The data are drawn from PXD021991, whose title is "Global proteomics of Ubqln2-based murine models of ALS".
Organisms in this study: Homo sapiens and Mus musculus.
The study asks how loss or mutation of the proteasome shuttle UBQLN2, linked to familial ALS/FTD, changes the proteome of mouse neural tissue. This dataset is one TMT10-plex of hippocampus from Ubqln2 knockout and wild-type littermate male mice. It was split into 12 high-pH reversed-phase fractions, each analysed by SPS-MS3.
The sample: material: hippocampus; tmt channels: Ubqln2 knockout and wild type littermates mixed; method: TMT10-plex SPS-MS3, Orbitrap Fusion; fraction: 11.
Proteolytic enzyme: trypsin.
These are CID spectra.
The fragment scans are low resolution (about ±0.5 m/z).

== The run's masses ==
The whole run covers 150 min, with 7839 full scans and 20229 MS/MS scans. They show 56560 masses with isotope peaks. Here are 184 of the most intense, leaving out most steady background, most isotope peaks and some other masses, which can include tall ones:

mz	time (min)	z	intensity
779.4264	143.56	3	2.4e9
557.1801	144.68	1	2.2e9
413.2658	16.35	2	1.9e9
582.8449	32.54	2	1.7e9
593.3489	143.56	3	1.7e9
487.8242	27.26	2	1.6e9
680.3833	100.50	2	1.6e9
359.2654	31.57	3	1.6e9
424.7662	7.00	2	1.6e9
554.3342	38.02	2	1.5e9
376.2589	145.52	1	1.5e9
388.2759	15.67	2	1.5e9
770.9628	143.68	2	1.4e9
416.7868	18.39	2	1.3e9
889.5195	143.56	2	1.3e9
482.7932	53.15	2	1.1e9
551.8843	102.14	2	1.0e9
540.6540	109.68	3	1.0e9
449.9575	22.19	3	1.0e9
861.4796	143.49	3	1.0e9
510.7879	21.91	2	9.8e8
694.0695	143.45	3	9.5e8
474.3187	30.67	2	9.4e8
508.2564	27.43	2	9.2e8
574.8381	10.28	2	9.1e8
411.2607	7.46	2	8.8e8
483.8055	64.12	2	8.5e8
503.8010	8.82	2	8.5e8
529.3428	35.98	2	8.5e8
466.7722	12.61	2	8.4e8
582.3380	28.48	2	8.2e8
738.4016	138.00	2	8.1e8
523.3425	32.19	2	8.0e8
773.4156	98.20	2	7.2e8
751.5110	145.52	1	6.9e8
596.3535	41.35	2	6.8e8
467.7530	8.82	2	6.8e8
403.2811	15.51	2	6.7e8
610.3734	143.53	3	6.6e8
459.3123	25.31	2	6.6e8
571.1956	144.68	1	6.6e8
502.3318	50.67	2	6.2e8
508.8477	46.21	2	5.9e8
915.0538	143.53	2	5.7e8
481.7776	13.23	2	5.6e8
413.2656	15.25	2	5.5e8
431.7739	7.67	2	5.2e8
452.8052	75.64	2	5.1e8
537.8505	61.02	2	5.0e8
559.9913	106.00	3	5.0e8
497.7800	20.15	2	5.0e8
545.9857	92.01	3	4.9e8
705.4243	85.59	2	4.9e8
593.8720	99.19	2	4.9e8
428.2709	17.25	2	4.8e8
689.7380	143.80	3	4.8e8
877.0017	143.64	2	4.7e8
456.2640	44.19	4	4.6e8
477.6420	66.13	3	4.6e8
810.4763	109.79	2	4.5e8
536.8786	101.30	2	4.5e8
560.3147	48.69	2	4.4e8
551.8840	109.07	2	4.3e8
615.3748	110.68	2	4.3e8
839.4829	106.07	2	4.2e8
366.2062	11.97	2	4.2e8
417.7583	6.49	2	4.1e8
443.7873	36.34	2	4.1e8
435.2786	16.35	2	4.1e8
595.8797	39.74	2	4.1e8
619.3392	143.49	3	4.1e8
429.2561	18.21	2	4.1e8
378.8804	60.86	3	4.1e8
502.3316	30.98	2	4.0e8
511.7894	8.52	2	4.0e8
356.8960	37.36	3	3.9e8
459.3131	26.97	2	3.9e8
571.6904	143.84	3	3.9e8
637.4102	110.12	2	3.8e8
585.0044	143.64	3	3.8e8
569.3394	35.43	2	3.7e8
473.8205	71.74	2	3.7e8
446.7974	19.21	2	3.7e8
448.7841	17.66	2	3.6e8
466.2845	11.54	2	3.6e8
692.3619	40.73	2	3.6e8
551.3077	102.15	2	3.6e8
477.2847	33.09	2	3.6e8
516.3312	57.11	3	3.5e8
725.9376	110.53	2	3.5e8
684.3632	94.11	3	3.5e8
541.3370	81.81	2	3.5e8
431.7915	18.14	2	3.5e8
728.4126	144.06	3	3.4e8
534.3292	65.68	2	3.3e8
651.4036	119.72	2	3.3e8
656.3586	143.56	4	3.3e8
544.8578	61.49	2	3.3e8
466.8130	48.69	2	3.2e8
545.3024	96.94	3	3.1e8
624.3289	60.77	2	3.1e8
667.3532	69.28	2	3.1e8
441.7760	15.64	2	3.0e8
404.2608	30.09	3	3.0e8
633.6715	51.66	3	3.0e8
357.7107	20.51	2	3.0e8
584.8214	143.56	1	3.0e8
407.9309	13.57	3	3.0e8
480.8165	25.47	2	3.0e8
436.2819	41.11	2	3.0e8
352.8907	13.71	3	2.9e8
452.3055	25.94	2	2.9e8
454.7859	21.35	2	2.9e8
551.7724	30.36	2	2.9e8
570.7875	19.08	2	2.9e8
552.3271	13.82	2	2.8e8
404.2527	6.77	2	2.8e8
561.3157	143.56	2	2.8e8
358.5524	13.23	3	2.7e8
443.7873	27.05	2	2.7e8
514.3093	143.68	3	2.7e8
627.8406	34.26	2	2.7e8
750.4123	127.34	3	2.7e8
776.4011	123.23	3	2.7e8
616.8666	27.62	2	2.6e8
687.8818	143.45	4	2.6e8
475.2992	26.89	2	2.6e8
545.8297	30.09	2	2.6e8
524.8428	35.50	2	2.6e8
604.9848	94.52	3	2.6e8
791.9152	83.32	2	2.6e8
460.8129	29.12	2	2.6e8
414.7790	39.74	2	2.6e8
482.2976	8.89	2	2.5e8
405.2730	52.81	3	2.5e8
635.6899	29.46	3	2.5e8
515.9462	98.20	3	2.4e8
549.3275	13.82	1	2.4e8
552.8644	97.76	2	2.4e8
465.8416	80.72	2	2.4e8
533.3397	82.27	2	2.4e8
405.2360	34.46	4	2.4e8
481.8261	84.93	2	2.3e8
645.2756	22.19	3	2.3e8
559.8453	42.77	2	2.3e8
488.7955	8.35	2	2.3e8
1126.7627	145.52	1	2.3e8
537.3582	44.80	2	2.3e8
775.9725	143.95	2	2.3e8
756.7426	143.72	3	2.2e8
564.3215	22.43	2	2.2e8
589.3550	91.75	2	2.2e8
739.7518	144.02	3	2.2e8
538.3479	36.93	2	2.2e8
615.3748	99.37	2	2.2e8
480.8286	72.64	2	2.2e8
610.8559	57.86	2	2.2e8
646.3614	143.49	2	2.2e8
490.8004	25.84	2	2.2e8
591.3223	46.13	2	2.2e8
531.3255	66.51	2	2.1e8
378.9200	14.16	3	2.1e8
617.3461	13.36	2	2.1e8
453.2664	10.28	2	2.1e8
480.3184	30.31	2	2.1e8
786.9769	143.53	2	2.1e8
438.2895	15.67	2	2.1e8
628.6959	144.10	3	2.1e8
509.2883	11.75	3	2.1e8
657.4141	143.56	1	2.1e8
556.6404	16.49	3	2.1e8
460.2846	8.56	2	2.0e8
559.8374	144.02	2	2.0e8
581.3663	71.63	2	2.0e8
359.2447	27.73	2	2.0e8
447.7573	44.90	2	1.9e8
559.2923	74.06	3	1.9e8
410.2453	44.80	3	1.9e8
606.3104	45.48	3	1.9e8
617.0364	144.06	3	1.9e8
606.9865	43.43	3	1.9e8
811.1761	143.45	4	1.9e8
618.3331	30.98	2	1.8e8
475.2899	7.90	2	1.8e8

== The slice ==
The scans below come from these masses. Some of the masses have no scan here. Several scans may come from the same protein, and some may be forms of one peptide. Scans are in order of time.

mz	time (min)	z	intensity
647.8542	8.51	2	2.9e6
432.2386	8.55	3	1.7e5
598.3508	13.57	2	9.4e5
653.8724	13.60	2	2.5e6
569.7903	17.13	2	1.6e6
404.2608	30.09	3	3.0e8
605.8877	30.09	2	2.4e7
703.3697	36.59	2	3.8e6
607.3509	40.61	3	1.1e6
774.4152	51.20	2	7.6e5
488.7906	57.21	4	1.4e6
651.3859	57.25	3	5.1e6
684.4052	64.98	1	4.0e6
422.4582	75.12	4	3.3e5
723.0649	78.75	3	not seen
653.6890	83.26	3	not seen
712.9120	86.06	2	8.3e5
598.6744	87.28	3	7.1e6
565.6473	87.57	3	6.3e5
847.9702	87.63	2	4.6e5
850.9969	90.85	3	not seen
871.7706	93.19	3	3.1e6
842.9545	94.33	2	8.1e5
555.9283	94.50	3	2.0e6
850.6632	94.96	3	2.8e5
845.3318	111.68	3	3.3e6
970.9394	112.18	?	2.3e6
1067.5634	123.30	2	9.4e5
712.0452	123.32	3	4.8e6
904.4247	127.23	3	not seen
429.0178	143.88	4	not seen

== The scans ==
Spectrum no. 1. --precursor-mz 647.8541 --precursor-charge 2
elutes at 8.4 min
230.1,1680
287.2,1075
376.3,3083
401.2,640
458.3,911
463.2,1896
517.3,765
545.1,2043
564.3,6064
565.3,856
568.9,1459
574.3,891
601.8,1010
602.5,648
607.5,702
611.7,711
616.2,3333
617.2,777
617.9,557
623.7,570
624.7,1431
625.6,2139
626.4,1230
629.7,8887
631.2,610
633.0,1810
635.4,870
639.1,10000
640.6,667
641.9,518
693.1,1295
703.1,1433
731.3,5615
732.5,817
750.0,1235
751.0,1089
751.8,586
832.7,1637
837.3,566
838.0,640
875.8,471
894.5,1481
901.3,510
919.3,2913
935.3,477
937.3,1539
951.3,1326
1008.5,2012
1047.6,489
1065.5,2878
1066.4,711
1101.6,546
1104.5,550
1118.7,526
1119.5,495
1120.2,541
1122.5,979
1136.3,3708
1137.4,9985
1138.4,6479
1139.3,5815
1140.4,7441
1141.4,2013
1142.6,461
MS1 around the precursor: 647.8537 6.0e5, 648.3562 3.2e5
Sequence: [TMT6plex]-GGGGSGETSK[TMT6plex]
ID confidence: 0.99
Fragment assignments:
639.1  precursor-H2O++
564.3  y3+
731.3  b7+
376.3  y1+
919.3  b9+
545.1  b5+
1008.5  y9+
463.2  y2+
894.5  y7+
951.3  y8+
287.2  b1+
458.3  b4+
574.3  a6+
565.3  y3+ iso1
732.5  b7+ iso1
517.3  a5+
602.5  b6+
401.2  b3+
837.3  y6+
901.3  b9-H2O+

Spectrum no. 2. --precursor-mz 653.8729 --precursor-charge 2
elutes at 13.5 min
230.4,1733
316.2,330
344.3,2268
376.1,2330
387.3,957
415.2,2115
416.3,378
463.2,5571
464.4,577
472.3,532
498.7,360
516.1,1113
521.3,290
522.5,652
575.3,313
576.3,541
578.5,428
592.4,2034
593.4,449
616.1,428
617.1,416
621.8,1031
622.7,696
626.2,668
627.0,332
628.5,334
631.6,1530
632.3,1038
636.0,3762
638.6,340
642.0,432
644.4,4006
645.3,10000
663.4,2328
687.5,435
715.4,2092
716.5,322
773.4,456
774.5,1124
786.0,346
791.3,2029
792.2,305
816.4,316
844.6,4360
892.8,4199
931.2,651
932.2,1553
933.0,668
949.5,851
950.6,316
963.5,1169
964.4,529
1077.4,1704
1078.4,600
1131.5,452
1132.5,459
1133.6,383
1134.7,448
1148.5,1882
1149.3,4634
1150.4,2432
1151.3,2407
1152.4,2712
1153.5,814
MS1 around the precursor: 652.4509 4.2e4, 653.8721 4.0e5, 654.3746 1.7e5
Sequence: [TMT6plex]-NATQAESK[TMT6plex]
ID confidence: 0.99
Fragment assignments:
463.2  y2+
844.6  b6+
892.8  y6+
644.4  b4+
376.1  y1+
663.4  y4+
344.3  b1+
415.2  b2+
715.4  b5+
592.4  y3+
791.3  y5+
963.5  y7+
774.5  y5-NH3+
516.1  b3+
387.3  a2+
626.2  b4-H2O+
464.4  y2+ iso1
964.4  y7+ iso1
773.4  y5-H2O+
593.4  y3+ iso1
416.3  b2+ iso1
316.2  a1+
716.5  b5+ iso1
816.4  a6+
575.3  y3-NH3+
792.2  y5+ iso1

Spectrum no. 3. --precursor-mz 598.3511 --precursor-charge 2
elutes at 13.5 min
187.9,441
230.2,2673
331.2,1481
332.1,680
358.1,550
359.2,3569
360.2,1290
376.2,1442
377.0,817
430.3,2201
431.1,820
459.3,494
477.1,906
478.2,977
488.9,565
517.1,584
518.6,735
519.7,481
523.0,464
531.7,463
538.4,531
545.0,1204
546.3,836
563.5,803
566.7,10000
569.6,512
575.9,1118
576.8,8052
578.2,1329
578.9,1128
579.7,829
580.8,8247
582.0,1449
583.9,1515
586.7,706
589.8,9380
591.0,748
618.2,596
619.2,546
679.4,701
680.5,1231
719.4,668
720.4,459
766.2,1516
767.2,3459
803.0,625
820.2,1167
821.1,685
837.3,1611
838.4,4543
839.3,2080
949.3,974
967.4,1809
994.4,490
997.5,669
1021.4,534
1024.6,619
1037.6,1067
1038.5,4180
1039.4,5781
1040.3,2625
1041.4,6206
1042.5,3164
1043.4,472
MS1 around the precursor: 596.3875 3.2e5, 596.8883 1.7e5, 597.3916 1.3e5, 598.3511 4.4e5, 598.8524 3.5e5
Sequence: [TMT6plex]-EASTTTK[TMT6plex]
ID confidence: 0.85
Close rivals: anything else, 0.15
Fragment assignments:
359.2  b1+
430.3  b2+
837.3  y6+
766.2  y5+
331.2  a1+
376.2  y1+
578.2  y3+
820.2  b6+
477.1  y2+
431.1  b2+ iso1
679.4  y4+
821.1  b6+ iso1
719.4  b5+
618.2  b4+
517.1  b3+
358.1  y1-H2O+
459.3  y2-H2O+

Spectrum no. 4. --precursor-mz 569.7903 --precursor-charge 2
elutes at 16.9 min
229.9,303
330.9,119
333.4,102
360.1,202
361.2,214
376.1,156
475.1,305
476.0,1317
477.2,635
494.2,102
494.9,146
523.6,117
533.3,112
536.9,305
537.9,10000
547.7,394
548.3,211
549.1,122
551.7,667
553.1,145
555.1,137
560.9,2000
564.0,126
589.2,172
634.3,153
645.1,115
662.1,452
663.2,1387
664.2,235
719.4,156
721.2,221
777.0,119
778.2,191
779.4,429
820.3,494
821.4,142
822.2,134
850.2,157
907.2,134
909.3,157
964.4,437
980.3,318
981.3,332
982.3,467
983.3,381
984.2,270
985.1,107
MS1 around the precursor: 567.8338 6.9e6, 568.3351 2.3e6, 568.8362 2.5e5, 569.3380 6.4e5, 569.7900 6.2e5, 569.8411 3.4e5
Sequence: [TMT6plex]-MDSTGVSGR
ID confidence: 0.99
Fragment assignments:
560.9  precursor-H2O++
663.2  y7+
476.0  b2+
820.3  b6+
964.4  b8+
475.1  y5+
664.2  b4+
721.2  b5+
821.4  b6+ iso1

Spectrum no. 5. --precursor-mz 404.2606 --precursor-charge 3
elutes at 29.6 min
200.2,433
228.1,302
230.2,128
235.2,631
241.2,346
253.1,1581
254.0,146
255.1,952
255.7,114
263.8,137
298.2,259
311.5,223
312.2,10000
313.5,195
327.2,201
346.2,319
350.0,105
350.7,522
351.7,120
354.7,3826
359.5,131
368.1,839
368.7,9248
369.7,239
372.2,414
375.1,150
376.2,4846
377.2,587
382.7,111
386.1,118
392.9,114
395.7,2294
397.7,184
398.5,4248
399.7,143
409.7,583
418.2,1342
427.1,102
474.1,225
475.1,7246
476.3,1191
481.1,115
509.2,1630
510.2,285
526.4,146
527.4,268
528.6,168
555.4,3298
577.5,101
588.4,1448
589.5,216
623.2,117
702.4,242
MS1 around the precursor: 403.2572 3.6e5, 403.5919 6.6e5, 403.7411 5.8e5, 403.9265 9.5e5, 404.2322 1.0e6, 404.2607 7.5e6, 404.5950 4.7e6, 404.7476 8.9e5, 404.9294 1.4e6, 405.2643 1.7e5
Sequence: [TMT6plex]-AAHNLVK[TMT6plex]
ID confidence: 0.98
Fragment assignments:
312.2  b4++
368.7  b5++
475.1  y2+
376.2  y1+
398.5  precursor-H2O+++
509.2  b3+
588.4  y3+
418.2  b6++
476.3  y2+ iso1
255.1  b3++
377.2  y1+ iso1
372.2  b2+
510.2  b3+ iso1
702.4  y4+
589.5  y3+ iso1

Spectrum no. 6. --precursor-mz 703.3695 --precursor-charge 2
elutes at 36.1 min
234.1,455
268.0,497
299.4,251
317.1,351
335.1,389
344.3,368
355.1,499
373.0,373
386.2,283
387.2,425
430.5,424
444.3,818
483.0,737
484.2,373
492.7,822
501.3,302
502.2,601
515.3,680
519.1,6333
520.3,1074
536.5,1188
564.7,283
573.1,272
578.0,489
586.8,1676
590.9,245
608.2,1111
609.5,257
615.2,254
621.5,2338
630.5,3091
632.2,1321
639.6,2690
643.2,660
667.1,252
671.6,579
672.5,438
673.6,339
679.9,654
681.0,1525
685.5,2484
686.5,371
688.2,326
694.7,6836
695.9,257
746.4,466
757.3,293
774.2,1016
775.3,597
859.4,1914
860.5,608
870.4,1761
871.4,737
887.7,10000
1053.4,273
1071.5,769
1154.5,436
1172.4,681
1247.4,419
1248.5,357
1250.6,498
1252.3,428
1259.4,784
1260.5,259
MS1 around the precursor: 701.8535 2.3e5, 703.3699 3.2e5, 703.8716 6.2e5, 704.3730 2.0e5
Sequence: [TMT6plex]-REQMLPSTSQ
ID confidence: 0.99
Fragment assignments:
887.7  b5+
694.7  precursor-H2O++
519.1  y5+
630.5  b9++
859.4  a5+
870.4  b5-NH3+
586.8  b8++
632.2  y6+
536.5  b7++
774.2  b4+
492.7  b6++
444.3  b5++
1259.4  b9+
1071.5  b7+
871.4  b5-NH3+ iso1
1172.4  b8+
515.3  b2+
643.2  b3+
775.3  b4+ iso1
234.1  y2+
1154.5  b8-H2O+
335.1  y3+
317.1  y3-H2O+
757.3  b4-NH3+
386.2  b1+
1053.4  b7-H2O+
1260.5  b9+ iso1

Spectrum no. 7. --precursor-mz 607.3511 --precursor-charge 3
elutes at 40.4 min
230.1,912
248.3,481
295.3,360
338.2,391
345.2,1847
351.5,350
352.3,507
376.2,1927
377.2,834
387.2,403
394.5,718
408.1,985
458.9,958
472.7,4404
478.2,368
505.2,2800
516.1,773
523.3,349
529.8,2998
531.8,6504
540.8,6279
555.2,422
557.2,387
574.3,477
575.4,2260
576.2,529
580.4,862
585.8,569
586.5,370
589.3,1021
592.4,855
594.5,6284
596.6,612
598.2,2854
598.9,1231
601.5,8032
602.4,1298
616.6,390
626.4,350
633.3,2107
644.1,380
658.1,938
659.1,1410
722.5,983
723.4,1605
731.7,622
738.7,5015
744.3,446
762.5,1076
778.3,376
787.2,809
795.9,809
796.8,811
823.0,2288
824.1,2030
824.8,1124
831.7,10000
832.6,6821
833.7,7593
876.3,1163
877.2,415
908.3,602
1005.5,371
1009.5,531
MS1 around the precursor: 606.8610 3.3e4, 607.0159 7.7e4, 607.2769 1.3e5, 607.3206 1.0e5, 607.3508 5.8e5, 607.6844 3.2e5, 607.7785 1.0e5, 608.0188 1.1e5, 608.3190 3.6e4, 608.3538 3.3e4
Sequence: [TMT6plex]-DK[TMT6plex]LENEQEK[TMT6plex]
ID confidence: 0.99
Fragment assignments:
601.5  precursor-H2O+++
594.5  b6++
738.7  y8++
472.7  b4++
529.8  b5++
505.2  y2+
633.3  y3+
376.2  y1+
345.2  b1+
723.4  b8++
876.3  y5+
762.5  y4+
408.1  b3++
658.1  b7++
744.3  y4-H2O+
877.2  y5+ iso1
1005.5  y6+

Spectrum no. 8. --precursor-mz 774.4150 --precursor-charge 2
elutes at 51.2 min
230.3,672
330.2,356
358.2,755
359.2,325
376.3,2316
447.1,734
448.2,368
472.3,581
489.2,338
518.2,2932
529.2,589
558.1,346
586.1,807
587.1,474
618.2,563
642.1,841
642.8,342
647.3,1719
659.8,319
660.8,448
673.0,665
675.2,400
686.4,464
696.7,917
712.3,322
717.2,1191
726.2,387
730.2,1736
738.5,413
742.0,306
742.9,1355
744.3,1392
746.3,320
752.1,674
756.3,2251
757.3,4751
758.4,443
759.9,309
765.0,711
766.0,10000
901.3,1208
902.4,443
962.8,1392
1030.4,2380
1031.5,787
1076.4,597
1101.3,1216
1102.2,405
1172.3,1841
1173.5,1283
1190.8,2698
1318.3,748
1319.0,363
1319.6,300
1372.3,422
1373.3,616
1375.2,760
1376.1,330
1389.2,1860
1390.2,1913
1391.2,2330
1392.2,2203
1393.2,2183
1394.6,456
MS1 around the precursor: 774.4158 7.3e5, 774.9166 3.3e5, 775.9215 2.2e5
Sequence: [TMT6plex]-QNNWEEAAK[TMT6plex]
ID confidence: 0.99
Fragment assignments:
518.2  y3+
1190.8  y8+
1030.4  b6+
376.3  y1+
1172.3  b8+
647.3  y4+
744.3  a4+
1101.3  b7+
901.3  b5+
586.1  b3+
1031.5  b6+ iso1
447.1  y2+
1076.4  y7+
472.3  b2+
902.4  b5+ iso1
1102.2  b7+ iso1
330.2  a1+
558.1  a3+

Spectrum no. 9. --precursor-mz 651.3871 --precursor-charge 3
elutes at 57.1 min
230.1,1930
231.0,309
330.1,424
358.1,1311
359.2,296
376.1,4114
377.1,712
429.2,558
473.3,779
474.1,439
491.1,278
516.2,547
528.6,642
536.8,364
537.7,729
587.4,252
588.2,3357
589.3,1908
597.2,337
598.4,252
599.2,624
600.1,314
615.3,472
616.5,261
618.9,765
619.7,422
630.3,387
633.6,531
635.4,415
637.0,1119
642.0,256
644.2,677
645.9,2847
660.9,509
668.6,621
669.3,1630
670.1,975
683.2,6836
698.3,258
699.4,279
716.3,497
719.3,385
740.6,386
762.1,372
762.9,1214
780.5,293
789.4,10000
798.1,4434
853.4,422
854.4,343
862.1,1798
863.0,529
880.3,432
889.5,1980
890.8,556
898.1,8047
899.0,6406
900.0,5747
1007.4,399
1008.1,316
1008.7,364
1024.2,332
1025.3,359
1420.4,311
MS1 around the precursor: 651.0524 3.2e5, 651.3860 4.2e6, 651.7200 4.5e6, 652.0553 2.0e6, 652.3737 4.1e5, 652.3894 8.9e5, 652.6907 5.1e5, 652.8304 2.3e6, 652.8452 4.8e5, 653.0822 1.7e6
Sequence: [TMT6plex]-QASVTYQK[TMT6plex]PDK[TMT6plex]
ID confidence: 0.99
Fragment assignments:
789.4  b10++
683.2  b8++
798.1  y10++
376.1  y1+
588.2  y3+
669.3  y7++
358.1  b1+
762.9  y9++
618.9  y6++
377.1  y1+ iso1
429.2  b2+
516.2  b3+
716.3  b5+
615.3  b4+
330.1  a1+
1007.4  b7+
597.2  b4-H2O+
491.1  y2+
698.3  b5-H2O+

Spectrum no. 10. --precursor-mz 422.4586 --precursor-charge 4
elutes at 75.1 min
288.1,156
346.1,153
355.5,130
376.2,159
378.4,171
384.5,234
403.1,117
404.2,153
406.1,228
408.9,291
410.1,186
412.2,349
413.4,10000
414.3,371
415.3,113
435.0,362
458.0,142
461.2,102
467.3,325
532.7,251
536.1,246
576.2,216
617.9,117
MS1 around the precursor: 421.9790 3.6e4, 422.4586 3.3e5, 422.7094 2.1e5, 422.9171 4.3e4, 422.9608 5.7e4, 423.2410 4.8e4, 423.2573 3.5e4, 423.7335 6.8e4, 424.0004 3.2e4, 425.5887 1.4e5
Sequence: [TMT6plex]-SGSHGYDMSTFIR
ID confidence: 0.90
Fragment assignments:
467.3  b7++
532.7  b8++
576.2  b9++

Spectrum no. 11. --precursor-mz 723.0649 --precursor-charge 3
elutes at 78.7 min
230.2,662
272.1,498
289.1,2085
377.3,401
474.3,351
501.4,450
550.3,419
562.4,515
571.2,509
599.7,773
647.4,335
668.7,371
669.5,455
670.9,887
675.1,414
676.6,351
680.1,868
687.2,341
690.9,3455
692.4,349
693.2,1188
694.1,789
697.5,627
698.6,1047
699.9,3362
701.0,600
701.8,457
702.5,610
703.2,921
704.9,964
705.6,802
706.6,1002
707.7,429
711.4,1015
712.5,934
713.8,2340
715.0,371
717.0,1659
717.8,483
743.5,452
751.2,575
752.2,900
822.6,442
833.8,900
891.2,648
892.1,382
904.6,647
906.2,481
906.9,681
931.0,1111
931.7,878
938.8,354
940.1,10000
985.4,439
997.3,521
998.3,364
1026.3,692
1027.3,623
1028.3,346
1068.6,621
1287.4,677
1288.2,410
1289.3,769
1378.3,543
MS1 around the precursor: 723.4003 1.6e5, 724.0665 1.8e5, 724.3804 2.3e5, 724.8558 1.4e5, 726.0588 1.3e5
Sequence: [TMT6plex]-RDLEIERPILGQNDNR
ID confidence: 0.99
Fragment assignments:
940.1  b14++
289.1  y2+
717.0  precursor-H2O+++
931.0  b14-H2O++
703.2  y6+
833.8  y14++
997.3  b15++
272.1  y2-NH3+
743.5  b4+
501.4  b2+
985.4  b6+
676.6  b9++

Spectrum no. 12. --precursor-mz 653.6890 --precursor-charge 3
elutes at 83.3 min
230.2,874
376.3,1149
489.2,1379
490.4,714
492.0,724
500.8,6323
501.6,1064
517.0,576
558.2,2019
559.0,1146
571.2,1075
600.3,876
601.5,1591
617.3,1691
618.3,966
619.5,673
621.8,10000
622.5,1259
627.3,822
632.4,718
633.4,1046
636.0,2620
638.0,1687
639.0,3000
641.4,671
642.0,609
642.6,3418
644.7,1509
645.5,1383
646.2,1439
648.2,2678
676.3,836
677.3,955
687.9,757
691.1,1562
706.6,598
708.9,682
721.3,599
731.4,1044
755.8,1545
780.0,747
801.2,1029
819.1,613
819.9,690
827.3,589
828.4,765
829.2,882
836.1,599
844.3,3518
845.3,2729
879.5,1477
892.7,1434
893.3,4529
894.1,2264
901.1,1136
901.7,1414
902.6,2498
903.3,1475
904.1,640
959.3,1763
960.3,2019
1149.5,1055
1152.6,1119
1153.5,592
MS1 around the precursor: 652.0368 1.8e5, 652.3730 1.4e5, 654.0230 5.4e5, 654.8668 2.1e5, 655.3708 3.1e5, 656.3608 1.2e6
Sequence: [TMT6plex]-EASTLIDRPAPQFER
ID confidence: 0.95
Fragment assignments:
500.8  y8++
893.3  b14++
844.3  y7+ or b6+
642.6  b10++
558.2  y9++ or b8++
959.3  b7+
691.1  b11++
489.2  a3+
633.4  b10-H2O++
731.4  b5+
801.2  y14++
676.3  y5+
828.4  b13++
517.0  b3+

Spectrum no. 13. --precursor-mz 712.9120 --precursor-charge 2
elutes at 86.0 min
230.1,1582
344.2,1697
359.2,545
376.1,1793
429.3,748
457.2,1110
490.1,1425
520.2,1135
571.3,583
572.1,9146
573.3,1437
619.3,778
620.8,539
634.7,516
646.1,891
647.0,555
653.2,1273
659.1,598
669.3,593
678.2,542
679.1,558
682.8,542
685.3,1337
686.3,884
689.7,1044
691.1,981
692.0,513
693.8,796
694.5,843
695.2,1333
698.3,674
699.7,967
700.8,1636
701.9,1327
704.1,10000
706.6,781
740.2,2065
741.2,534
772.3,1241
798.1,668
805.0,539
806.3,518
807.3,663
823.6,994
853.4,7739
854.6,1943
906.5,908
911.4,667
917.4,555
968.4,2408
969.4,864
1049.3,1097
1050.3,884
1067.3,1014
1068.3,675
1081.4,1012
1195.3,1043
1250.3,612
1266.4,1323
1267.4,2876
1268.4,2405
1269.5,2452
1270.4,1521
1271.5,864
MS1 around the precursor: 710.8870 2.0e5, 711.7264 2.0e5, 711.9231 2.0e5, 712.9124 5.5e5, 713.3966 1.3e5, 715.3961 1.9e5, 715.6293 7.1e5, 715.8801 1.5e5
Sequence: [TMT6plex]-NLDLSYNK[TMT6plex]
ID confidence: 0.99
Fragment assignments:
704.1  precursor-H2O++
572.1  b3+
853.4  y5+
968.4  y6+
740.2  y4+
376.1  y1+
344.2  b1+
573.3  b3+ iso1
490.1  y2+
685.3  b4+
653.2  y3+
772.3  b5+
457.2  b2+
1049.3  b7+
1081.4  y7+
1050.3  b7+ iso1
969.4  y6+ iso1
429.3  a2+
917.4  b6-H2O+
359.2  y1-NH3+
741.2  y4+ iso1

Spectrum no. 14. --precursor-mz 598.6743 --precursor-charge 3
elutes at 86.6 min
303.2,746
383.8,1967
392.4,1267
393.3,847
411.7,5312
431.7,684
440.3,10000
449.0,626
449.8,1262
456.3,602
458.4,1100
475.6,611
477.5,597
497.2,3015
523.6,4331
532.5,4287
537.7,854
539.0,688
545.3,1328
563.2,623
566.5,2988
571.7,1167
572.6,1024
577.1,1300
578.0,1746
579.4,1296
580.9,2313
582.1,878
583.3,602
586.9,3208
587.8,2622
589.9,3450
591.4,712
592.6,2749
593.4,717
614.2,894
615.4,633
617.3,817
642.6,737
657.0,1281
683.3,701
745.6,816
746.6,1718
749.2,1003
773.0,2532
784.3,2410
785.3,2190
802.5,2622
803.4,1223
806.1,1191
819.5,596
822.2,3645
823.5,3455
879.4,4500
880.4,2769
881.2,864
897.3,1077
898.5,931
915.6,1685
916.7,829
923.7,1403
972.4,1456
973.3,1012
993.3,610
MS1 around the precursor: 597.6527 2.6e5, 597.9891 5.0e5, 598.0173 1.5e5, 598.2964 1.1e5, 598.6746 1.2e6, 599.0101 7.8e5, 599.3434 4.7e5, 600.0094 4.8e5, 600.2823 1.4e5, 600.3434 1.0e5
Sequence: [TMT6plex]-ILSASTIGPEGVHQR
ID confidence: 0.99
Fragment assignments:
440.3  y3+ or y8++
411.7  y7++
879.4  y8+
822.2  y7+
497.2  y9++
880.4  y8+ iso1
592.6  precursor-H2O+++
802.5  b6+
746.6  b13++
915.6  b7+
972.4  b8+
803.4  b6+ iso1
458.4  b7++
973.3  b8+ iso1
614.2  b4+
916.7  b7+ iso1
303.2  y2+
683.3  b5-H2O+
456.3  b2+

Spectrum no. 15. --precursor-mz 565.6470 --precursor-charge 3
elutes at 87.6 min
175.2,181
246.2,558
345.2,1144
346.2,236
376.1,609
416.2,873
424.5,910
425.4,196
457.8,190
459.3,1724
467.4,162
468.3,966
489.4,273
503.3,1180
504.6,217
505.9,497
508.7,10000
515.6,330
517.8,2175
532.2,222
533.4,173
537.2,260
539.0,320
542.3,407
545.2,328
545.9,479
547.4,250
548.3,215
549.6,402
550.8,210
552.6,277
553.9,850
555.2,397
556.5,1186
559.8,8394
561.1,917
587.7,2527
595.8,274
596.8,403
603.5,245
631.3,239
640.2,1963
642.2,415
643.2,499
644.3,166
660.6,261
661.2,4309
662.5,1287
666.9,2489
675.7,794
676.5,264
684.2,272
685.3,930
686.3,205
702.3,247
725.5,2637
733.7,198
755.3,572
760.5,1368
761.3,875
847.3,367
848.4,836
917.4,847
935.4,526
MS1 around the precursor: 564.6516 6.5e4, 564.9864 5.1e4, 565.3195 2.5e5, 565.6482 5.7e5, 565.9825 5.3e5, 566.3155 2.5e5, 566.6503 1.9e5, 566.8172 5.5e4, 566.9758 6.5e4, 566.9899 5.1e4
Sequence: [TMT6plex]-IAAAQ[Deamidated]YSVTGSAVAR
ID confidence: 0.98
Fragment assignments:
508.7  b8-H2O++
559.8  precursor-H2O+++
661.2  y7+
725.5  b13++
587.7  b10-H2O++
666.9  b12-H2O++
517.8  b8++
640.2  b11++
459.3  b7-H2O++
503.3  y5+
345.2  y3+
468.3  b7++
685.3  b5+
561.1  y11-H2O++
424.5  y9++ or b6++
416.2  y4+
917.4  b7-H2O+
848.4  b6+
246.2  y2+
935.4  b7+
505.9  y10++
542.3  y6-H2O+
847.3  y9+
631.3  b11-H2O++
686.3  b5+ iso1

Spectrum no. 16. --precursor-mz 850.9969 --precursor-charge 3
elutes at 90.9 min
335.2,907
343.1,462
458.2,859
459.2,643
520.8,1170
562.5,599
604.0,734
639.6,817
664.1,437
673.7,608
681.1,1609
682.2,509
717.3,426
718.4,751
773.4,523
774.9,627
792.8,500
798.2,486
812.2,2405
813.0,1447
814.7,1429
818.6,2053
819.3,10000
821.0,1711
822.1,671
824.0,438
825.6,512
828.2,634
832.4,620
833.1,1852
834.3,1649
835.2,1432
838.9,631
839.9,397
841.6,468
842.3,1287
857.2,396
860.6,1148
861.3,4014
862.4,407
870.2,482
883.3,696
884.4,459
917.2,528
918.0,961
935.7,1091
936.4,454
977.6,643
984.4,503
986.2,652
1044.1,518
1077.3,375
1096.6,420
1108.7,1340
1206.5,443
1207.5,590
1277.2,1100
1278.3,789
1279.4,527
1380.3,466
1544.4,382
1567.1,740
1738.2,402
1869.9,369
Sequence: [TMT6plex]-TM[Oxidation]EFYC[Carbamidomethyl]EAC[Carbamidomethyl]ETAMC[Carbamidomethyl]GEC[Carbamidomethyl]R as its M+1 isotope
ID confidence: 0.90
Fragment assignments:
812.2  y6+
681.1  y5+
813.0  y6+ iso1
1108.7  b16++
520.8  y4+
860.6  b12-H2O++
1277.2  b8+
935.7  b13++
335.2  y2+
1278.3  b8+ iso1
883.3  y7+
774.9  b10-H2O++
917.2  b5+
1044.1  b15++
682.2  y5+ iso1
984.4  y8+
884.4  y7+ iso1
1206.5  b7+
1077.3  b6+

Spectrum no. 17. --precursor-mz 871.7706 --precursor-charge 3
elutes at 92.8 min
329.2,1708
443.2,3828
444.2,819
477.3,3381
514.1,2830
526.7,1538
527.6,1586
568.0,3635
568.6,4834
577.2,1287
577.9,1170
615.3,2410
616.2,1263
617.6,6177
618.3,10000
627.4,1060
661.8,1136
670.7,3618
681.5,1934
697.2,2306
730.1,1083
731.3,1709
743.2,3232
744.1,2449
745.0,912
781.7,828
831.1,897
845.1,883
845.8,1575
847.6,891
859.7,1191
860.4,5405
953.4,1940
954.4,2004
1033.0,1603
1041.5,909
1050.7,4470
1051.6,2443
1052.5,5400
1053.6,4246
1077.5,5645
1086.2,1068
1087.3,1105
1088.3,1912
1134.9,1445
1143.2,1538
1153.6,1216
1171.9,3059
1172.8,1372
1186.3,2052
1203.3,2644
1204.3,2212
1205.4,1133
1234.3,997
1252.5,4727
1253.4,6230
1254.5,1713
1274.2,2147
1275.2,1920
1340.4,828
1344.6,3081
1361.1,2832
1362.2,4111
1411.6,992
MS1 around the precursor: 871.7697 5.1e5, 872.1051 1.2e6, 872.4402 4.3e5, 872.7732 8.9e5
Sequence: [TMT6plex]-ALSNQPIVTVSADDQDDTANGPR
ID confidence: 0.99
Fragment assignments:
1052.5  b8+
1252.5  b10+
1050.7  b18++
1053.6  b8+ iso1
443.2  y4+
670.7  b11++
477.3  b7++
743.2  b5+
1171.9  b21++
514.1  y5+
1203.3  y11+
615.3  b4+ or y6+
1204.3  y11+ iso1
1274.2  y12+
953.4  b7+
681.5  y13++
1275.2  y12+ iso1
1088.3  y10+
329.2  y3+
1143.2  b20++
1153.6  b9+
730.1  y7+
1086.2  b19++
1041.5  b18-H2O++
831.1  y16++
845.1  y8+
781.7  y15++
444.2  y4+ iso1

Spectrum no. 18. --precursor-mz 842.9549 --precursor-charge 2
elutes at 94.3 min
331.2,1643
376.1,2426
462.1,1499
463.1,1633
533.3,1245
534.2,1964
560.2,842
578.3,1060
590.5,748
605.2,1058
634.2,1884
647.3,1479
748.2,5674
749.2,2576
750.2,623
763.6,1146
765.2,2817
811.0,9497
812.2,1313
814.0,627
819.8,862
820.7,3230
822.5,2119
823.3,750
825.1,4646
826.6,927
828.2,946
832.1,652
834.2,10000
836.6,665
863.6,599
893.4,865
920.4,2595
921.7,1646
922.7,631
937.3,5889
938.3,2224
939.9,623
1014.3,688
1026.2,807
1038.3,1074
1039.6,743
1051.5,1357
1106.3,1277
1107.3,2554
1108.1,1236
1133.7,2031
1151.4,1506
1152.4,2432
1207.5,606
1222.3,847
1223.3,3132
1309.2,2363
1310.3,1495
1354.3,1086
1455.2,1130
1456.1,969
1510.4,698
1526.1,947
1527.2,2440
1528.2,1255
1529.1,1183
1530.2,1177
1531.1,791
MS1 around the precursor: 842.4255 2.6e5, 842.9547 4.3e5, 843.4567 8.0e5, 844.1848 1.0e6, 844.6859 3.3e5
Sequence: [TMT6plex]-TMATMGDTLASK[TMT6plex]
ID confidence: 0.99
Fragment assignments:
834.2  precursor-H2O++
937.3  b7+
748.2  y5+
1223.3  y10+
765.2  b5+
920.4  y7+
749.2  y5+ iso1
1152.4  y9+
376.1  y1+
938.3  b7+ iso1
534.2  y3+
634.2  b4+
331.2  b1+
463.1  y2+
1151.4  b9+
462.1  b2+
647.3  y4+
1051.5  y8+
533.3  b3+
1038.3  b8+
863.6  y6+

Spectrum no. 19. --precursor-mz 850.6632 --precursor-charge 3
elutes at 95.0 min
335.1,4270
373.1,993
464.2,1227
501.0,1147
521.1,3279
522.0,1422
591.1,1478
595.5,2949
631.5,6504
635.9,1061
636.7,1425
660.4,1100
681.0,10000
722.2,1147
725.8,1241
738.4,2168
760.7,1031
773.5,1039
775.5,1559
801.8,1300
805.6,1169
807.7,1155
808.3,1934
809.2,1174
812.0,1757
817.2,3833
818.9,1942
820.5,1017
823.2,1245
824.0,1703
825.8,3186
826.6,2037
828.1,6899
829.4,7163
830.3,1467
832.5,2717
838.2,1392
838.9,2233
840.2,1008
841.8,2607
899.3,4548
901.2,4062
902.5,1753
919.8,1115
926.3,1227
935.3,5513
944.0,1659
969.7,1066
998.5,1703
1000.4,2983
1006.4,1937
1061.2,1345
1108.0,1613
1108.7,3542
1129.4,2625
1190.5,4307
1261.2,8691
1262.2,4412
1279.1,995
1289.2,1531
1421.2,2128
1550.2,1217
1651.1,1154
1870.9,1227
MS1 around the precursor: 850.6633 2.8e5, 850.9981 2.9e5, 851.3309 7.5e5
Sequence: [TMT6plex]-TMEFYC[Carbamidomethyl]EAC[Carbamidomethyl]ETAM[Oxidation]C[Carbamidomethyl]GEC[Carbamidomethyl]R
ID confidence: 0.99
Fragment assignments:
681.0  y5+ or y11++
1261.2  b8+
828.1  y6+
631.5  b8++
935.3  b13++
899.3  y7+
1262.2  b8+ iso1
1190.5  b7+
335.1  y2+
901.2  b5+
817.2  b11-H2O++
1108.7  b16++
521.1  y4+
825.8  y13++
1000.4  y8+
1129.4  y9+
738.4  b4+
1006.4  b14-H2O++
1289.2  y10+
591.1  b3+
522.0  y4+ iso1
464.2  y3+
926.3  b13-H2O++

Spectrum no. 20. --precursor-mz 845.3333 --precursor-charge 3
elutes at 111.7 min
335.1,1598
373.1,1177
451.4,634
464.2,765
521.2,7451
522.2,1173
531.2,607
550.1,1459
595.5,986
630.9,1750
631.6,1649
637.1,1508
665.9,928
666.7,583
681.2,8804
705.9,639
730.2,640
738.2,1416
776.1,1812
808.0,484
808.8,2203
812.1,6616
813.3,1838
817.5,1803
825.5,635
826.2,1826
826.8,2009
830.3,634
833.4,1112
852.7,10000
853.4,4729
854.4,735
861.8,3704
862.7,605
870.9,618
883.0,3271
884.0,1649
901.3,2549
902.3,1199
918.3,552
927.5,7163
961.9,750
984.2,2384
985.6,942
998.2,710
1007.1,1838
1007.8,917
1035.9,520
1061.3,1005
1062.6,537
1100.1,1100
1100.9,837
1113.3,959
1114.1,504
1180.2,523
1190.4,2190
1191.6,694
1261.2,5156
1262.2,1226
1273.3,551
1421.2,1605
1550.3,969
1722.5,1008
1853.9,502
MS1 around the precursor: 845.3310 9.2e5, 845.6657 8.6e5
Against scan 19, the neutral mass is about 15.99 Da lighter. The peaks in common include scan 19's b4+, b5+, b7+, b8+, y2+, y3+ and y4+. Shifted by that mass, divided by the ion's charge: that scan's b13++ to 927.5, y6+ to 812.1, y7+ to 883.0, y8+ to 984.2, y9+ to 1113.3.
Sequence: [TMT6plex]-TMEFYC[Carbamidomethyl]EAC[Carbamidomethyl]ETAMC[Carbamidomethyl]GEC[Carbamidomethyl]R
ID confidence: 0.99
Fragment assignments:
852.7  b12-H2O++
681.2  y5+
521.2  y4+
927.5  b13++
812.1  y6+
1261.2  b8+
861.8  b12++
883.0  y7+
901.3  b5+
984.2  y8+
1190.4  b7+
826.8  b11++
813.3  y6+ iso1
1007.1  b14++
776.1  b10++
817.5  y13++ or b11-H2O++
884.0  y7+ iso1
1421.2  b9+
335.1  y2+
637.1  y10++
738.2  b4+
1262.2  b8+ iso1
902.3  b5+ iso1
522.2  y4+ iso1
1100.1  b16++
1722.5  b12+
1061.3  b6+
1550.3  b10+
1113.3  y9+
464.2  y3+
998.2  b14-H2O++
1191.6  b7+ iso1
531.2  b6++
918.3  b13-H2O++
1273.3  y10+
1180.2  b17++
1035.9  b15++
1114.1  y9+ iso1

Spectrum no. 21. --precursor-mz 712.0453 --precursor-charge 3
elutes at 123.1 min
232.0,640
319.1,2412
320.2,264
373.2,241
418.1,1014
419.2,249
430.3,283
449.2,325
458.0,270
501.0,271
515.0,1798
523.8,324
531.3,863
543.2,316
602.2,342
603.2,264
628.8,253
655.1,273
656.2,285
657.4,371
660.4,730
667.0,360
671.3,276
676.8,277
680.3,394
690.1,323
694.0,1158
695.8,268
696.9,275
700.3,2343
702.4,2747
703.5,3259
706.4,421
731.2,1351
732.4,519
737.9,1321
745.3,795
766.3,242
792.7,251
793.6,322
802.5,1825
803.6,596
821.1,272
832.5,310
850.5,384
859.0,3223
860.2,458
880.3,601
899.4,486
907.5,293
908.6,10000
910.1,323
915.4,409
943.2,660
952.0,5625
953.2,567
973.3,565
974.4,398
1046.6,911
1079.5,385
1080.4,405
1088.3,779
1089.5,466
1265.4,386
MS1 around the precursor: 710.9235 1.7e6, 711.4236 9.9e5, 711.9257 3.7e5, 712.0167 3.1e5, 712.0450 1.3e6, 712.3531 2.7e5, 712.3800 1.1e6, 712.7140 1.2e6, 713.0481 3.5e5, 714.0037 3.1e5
Sequence: [TMT6plex]-TVTDVSTIDGNAAELVSGR
ID confidence: 0.99
Fragment assignments:
908.6  b16++
952.0  b17++
859.0  b15++
702.4  b12++
319.1  y3+
731.2  y7+
737.9  b13++
418.1  y4+
1046.6  b8+
531.3  y5+ or b3+
745.3  b5+
1088.3  y11+
660.4  y6+
232.0  y2+
973.3  y10+
732.4  y7+ iso1
1089.5  y11+ iso1
915.4  b7-H2O+
974.4  y10+ iso1
832.5  b6+
430.3  b2+
419.2  y4+ iso1

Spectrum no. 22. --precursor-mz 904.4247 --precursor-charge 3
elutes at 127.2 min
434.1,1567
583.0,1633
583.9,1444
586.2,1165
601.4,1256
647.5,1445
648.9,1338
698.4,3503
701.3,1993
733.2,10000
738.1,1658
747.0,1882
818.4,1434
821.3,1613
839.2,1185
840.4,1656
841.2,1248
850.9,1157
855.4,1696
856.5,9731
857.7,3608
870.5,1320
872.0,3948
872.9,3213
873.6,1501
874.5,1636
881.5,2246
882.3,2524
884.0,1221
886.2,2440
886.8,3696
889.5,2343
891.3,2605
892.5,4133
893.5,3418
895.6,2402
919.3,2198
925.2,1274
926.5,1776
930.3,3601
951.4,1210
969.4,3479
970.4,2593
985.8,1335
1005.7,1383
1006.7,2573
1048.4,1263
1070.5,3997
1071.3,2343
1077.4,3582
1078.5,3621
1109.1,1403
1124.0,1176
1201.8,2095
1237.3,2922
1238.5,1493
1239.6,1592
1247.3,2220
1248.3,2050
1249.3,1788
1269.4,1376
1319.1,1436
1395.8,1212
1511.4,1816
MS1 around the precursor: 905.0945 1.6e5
Sequence: [TMT6plex]-VGSIDNDFC[Carbamidomethyl]GTDMTIGTDSALHR
ID confidence: 0.99
Fragment assignments:
856.5  y8+
1070.5  y10+
872.0  b14++
930.3  b7+
1077.4  b8+
698.4  y6+ or b11++
969.4  y9+
891.3  y16++
970.4  y9+ iso1
919.3  b15-H2O++
701.3  b5+
747.0  b12-H2O++ or y20+++
738.1  y14++
821.3  b13++
1005.7  y18++
1269.4  b22++
601.4  y11++
951.4  y9-H2O+
586.2  b4+

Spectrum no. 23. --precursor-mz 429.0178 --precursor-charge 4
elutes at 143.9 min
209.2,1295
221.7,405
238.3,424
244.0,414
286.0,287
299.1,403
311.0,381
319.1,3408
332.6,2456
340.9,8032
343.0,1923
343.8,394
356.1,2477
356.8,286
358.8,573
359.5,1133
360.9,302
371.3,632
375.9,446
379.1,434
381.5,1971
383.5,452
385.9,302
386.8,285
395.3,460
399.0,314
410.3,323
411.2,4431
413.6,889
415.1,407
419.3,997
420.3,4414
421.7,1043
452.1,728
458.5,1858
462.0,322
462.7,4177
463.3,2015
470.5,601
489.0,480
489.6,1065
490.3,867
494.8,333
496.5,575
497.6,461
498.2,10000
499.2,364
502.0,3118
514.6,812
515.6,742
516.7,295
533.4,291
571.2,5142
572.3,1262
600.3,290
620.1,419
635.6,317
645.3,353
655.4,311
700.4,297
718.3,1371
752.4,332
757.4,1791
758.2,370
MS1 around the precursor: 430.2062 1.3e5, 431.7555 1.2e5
Sequence: [TMT6plex]-LDLFANVVHVK[TMT6plex]
ID confidence: 0.95
Fragment assignments:
498.2  y7++
571.2  b3+
462.7  y6++
502.0  b7++
356.1  y4++
332.6  y7+++
343.0  b1+
718.3  b4+
572.3  b3+ iso1
419.3  y9+++
700.4  b4-H2O+

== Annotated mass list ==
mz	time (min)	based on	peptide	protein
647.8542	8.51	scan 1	[TMT6plex]-GGGGSGETSK[TMT6plex]	Fmn2
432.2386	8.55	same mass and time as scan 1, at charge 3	[TMT6plex]-GGGGSGETSK[TMT6plex]	Fmn2
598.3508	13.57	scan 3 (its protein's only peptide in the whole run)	[TMT6plex]-EASTTTK[TMT6plex]	Cntn5 (rests on one peptide)
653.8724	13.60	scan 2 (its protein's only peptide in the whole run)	[TMT6plex]-NATQAESK[TMT6plex]	Ywhab (rests on one peptide)
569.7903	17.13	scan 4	[TMT6plex]-MDSTGVSGR	Adcy8
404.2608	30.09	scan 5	[TMT6plex]-AAHNLVK[TMT6plex]	Pfkm
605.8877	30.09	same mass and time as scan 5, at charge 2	[TMT6plex]-AAHNLVK[TMT6plex]	Pfkm
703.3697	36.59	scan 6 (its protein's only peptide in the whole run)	[TMT6plex]-REQMLPSTSQ	Agk (rests on one peptide)
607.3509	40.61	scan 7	[TMT6plex]-DK[TMT6plex]LENEQEK[TMT6plex]	Phf14
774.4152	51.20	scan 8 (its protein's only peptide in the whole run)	[TMT6plex]-QNNWEEAAK[TMT6plex]	Krit1 (rests on one peptide)
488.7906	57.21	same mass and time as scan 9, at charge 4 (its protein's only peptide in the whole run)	[TMT6plex]-QASVTYQK[TMT6plex]PDK[TMT6plex]	Sdc3 (rests on one peptide)
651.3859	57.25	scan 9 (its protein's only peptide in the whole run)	[TMT6plex]-QASVTYQK[TMT6plex]PDK[TMT6plex]	Sdc3 (rests on one peptide)
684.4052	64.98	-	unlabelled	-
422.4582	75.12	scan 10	[TMT6plex]-SGSHGYDMSTFIR	Snap91
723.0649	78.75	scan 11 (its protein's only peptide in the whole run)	[TMT6plex]-RDLEIERPILGQNDNR	Ndrg3 (rests on one peptide)
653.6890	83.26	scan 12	[TMT6plex]-EASTLIDRPAPQFER	Epb41l2
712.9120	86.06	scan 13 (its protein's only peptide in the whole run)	[TMT6plex]-NLDLSYNK[TMT6plex]	Lrrtm4 (rests on one peptide)
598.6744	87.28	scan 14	[TMT6plex]-ILSASTIGPEGVHQR	Pakap
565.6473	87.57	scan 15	[TMT6plex]-IAAAQ[Deamidated]YSVTGSAVAR	Snap91
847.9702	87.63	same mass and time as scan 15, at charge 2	[TMT6plex]-IAAAQ[Deamidated]YSVTGSAVAR	Snap91
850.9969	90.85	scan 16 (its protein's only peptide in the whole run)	[TMT6plex]-TM[Oxidation]EFYC[Carbamidomethyl]EAC[Carbamidomethyl]ETAMC[Carbamidomethyl]GEC[Carbamidomethyl]R as its M+1 isotope	Trim3 (rests on one peptide)
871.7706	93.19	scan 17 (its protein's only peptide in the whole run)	[TMT6plex]-ALSNQPIVTVSADDQDDTANGPR	Cdh11 (rests on one peptide)
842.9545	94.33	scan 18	[TMT6plex]-TMATMGDTLASK[TMT6plex]	Sec16a
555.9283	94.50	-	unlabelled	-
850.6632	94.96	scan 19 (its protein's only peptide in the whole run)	[TMT6plex]-TMEFYC[Carbamidomethyl]EAC[Carbamidomethyl]ETAM[Oxidation]C[Carbamidomethyl]GEC[Carbamidomethyl]R	Trim3 (rests on one peptide)
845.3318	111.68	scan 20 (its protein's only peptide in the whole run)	[TMT6plex]-TMEFYC[Carbamidomethyl]EAC[Carbamidomethyl]ETAMC[Carbamidomethyl]GEC[Carbamidomethyl]R	Trim3 (rests on one peptide)
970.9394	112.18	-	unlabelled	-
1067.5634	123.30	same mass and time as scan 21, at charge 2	[TMT6plex]-TVTDVSTIDGNAAELVSGR	Pakap (or a close relative)
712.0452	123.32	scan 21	[TMT6plex]-TVTDVSTIDGNAAELVSGR	Pakap (or a close relative)
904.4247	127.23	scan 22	[TMT6plex]-VGSIDNDFC[Carbamidomethyl]GTDMTIGTDSALHR	Pfkm (or a close relative)
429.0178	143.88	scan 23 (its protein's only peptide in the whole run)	[TMT6plex]-LDLFANVVHVK[TMT6plex]	Idh3b (rests on one peptide)

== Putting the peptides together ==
- Scans 5 and 22: 2 peptides of ATP-dependent 6-phosphofructokinase, muscle type (Pfkm, P47857). These scans cover residues 101-107 and 162-184 of its 780 residues. 1 of the peptides could also come from a close relative.
- Scans 10 and 15: 2 peptides of Clathrin coat assembly protein AP180 (Snap91, Q61548). These scans cover residues 10-24 and 113-125 of its 901 residues.
- Scans 14 and 21: 2 peptides of Isoform 7 of PALM2-AKAP2 fusion protein (Pakap, O54931-7). These scans cover residues 151-165 and 320-338 of its 376 residues. 1 of the peptides could also come from a close relative.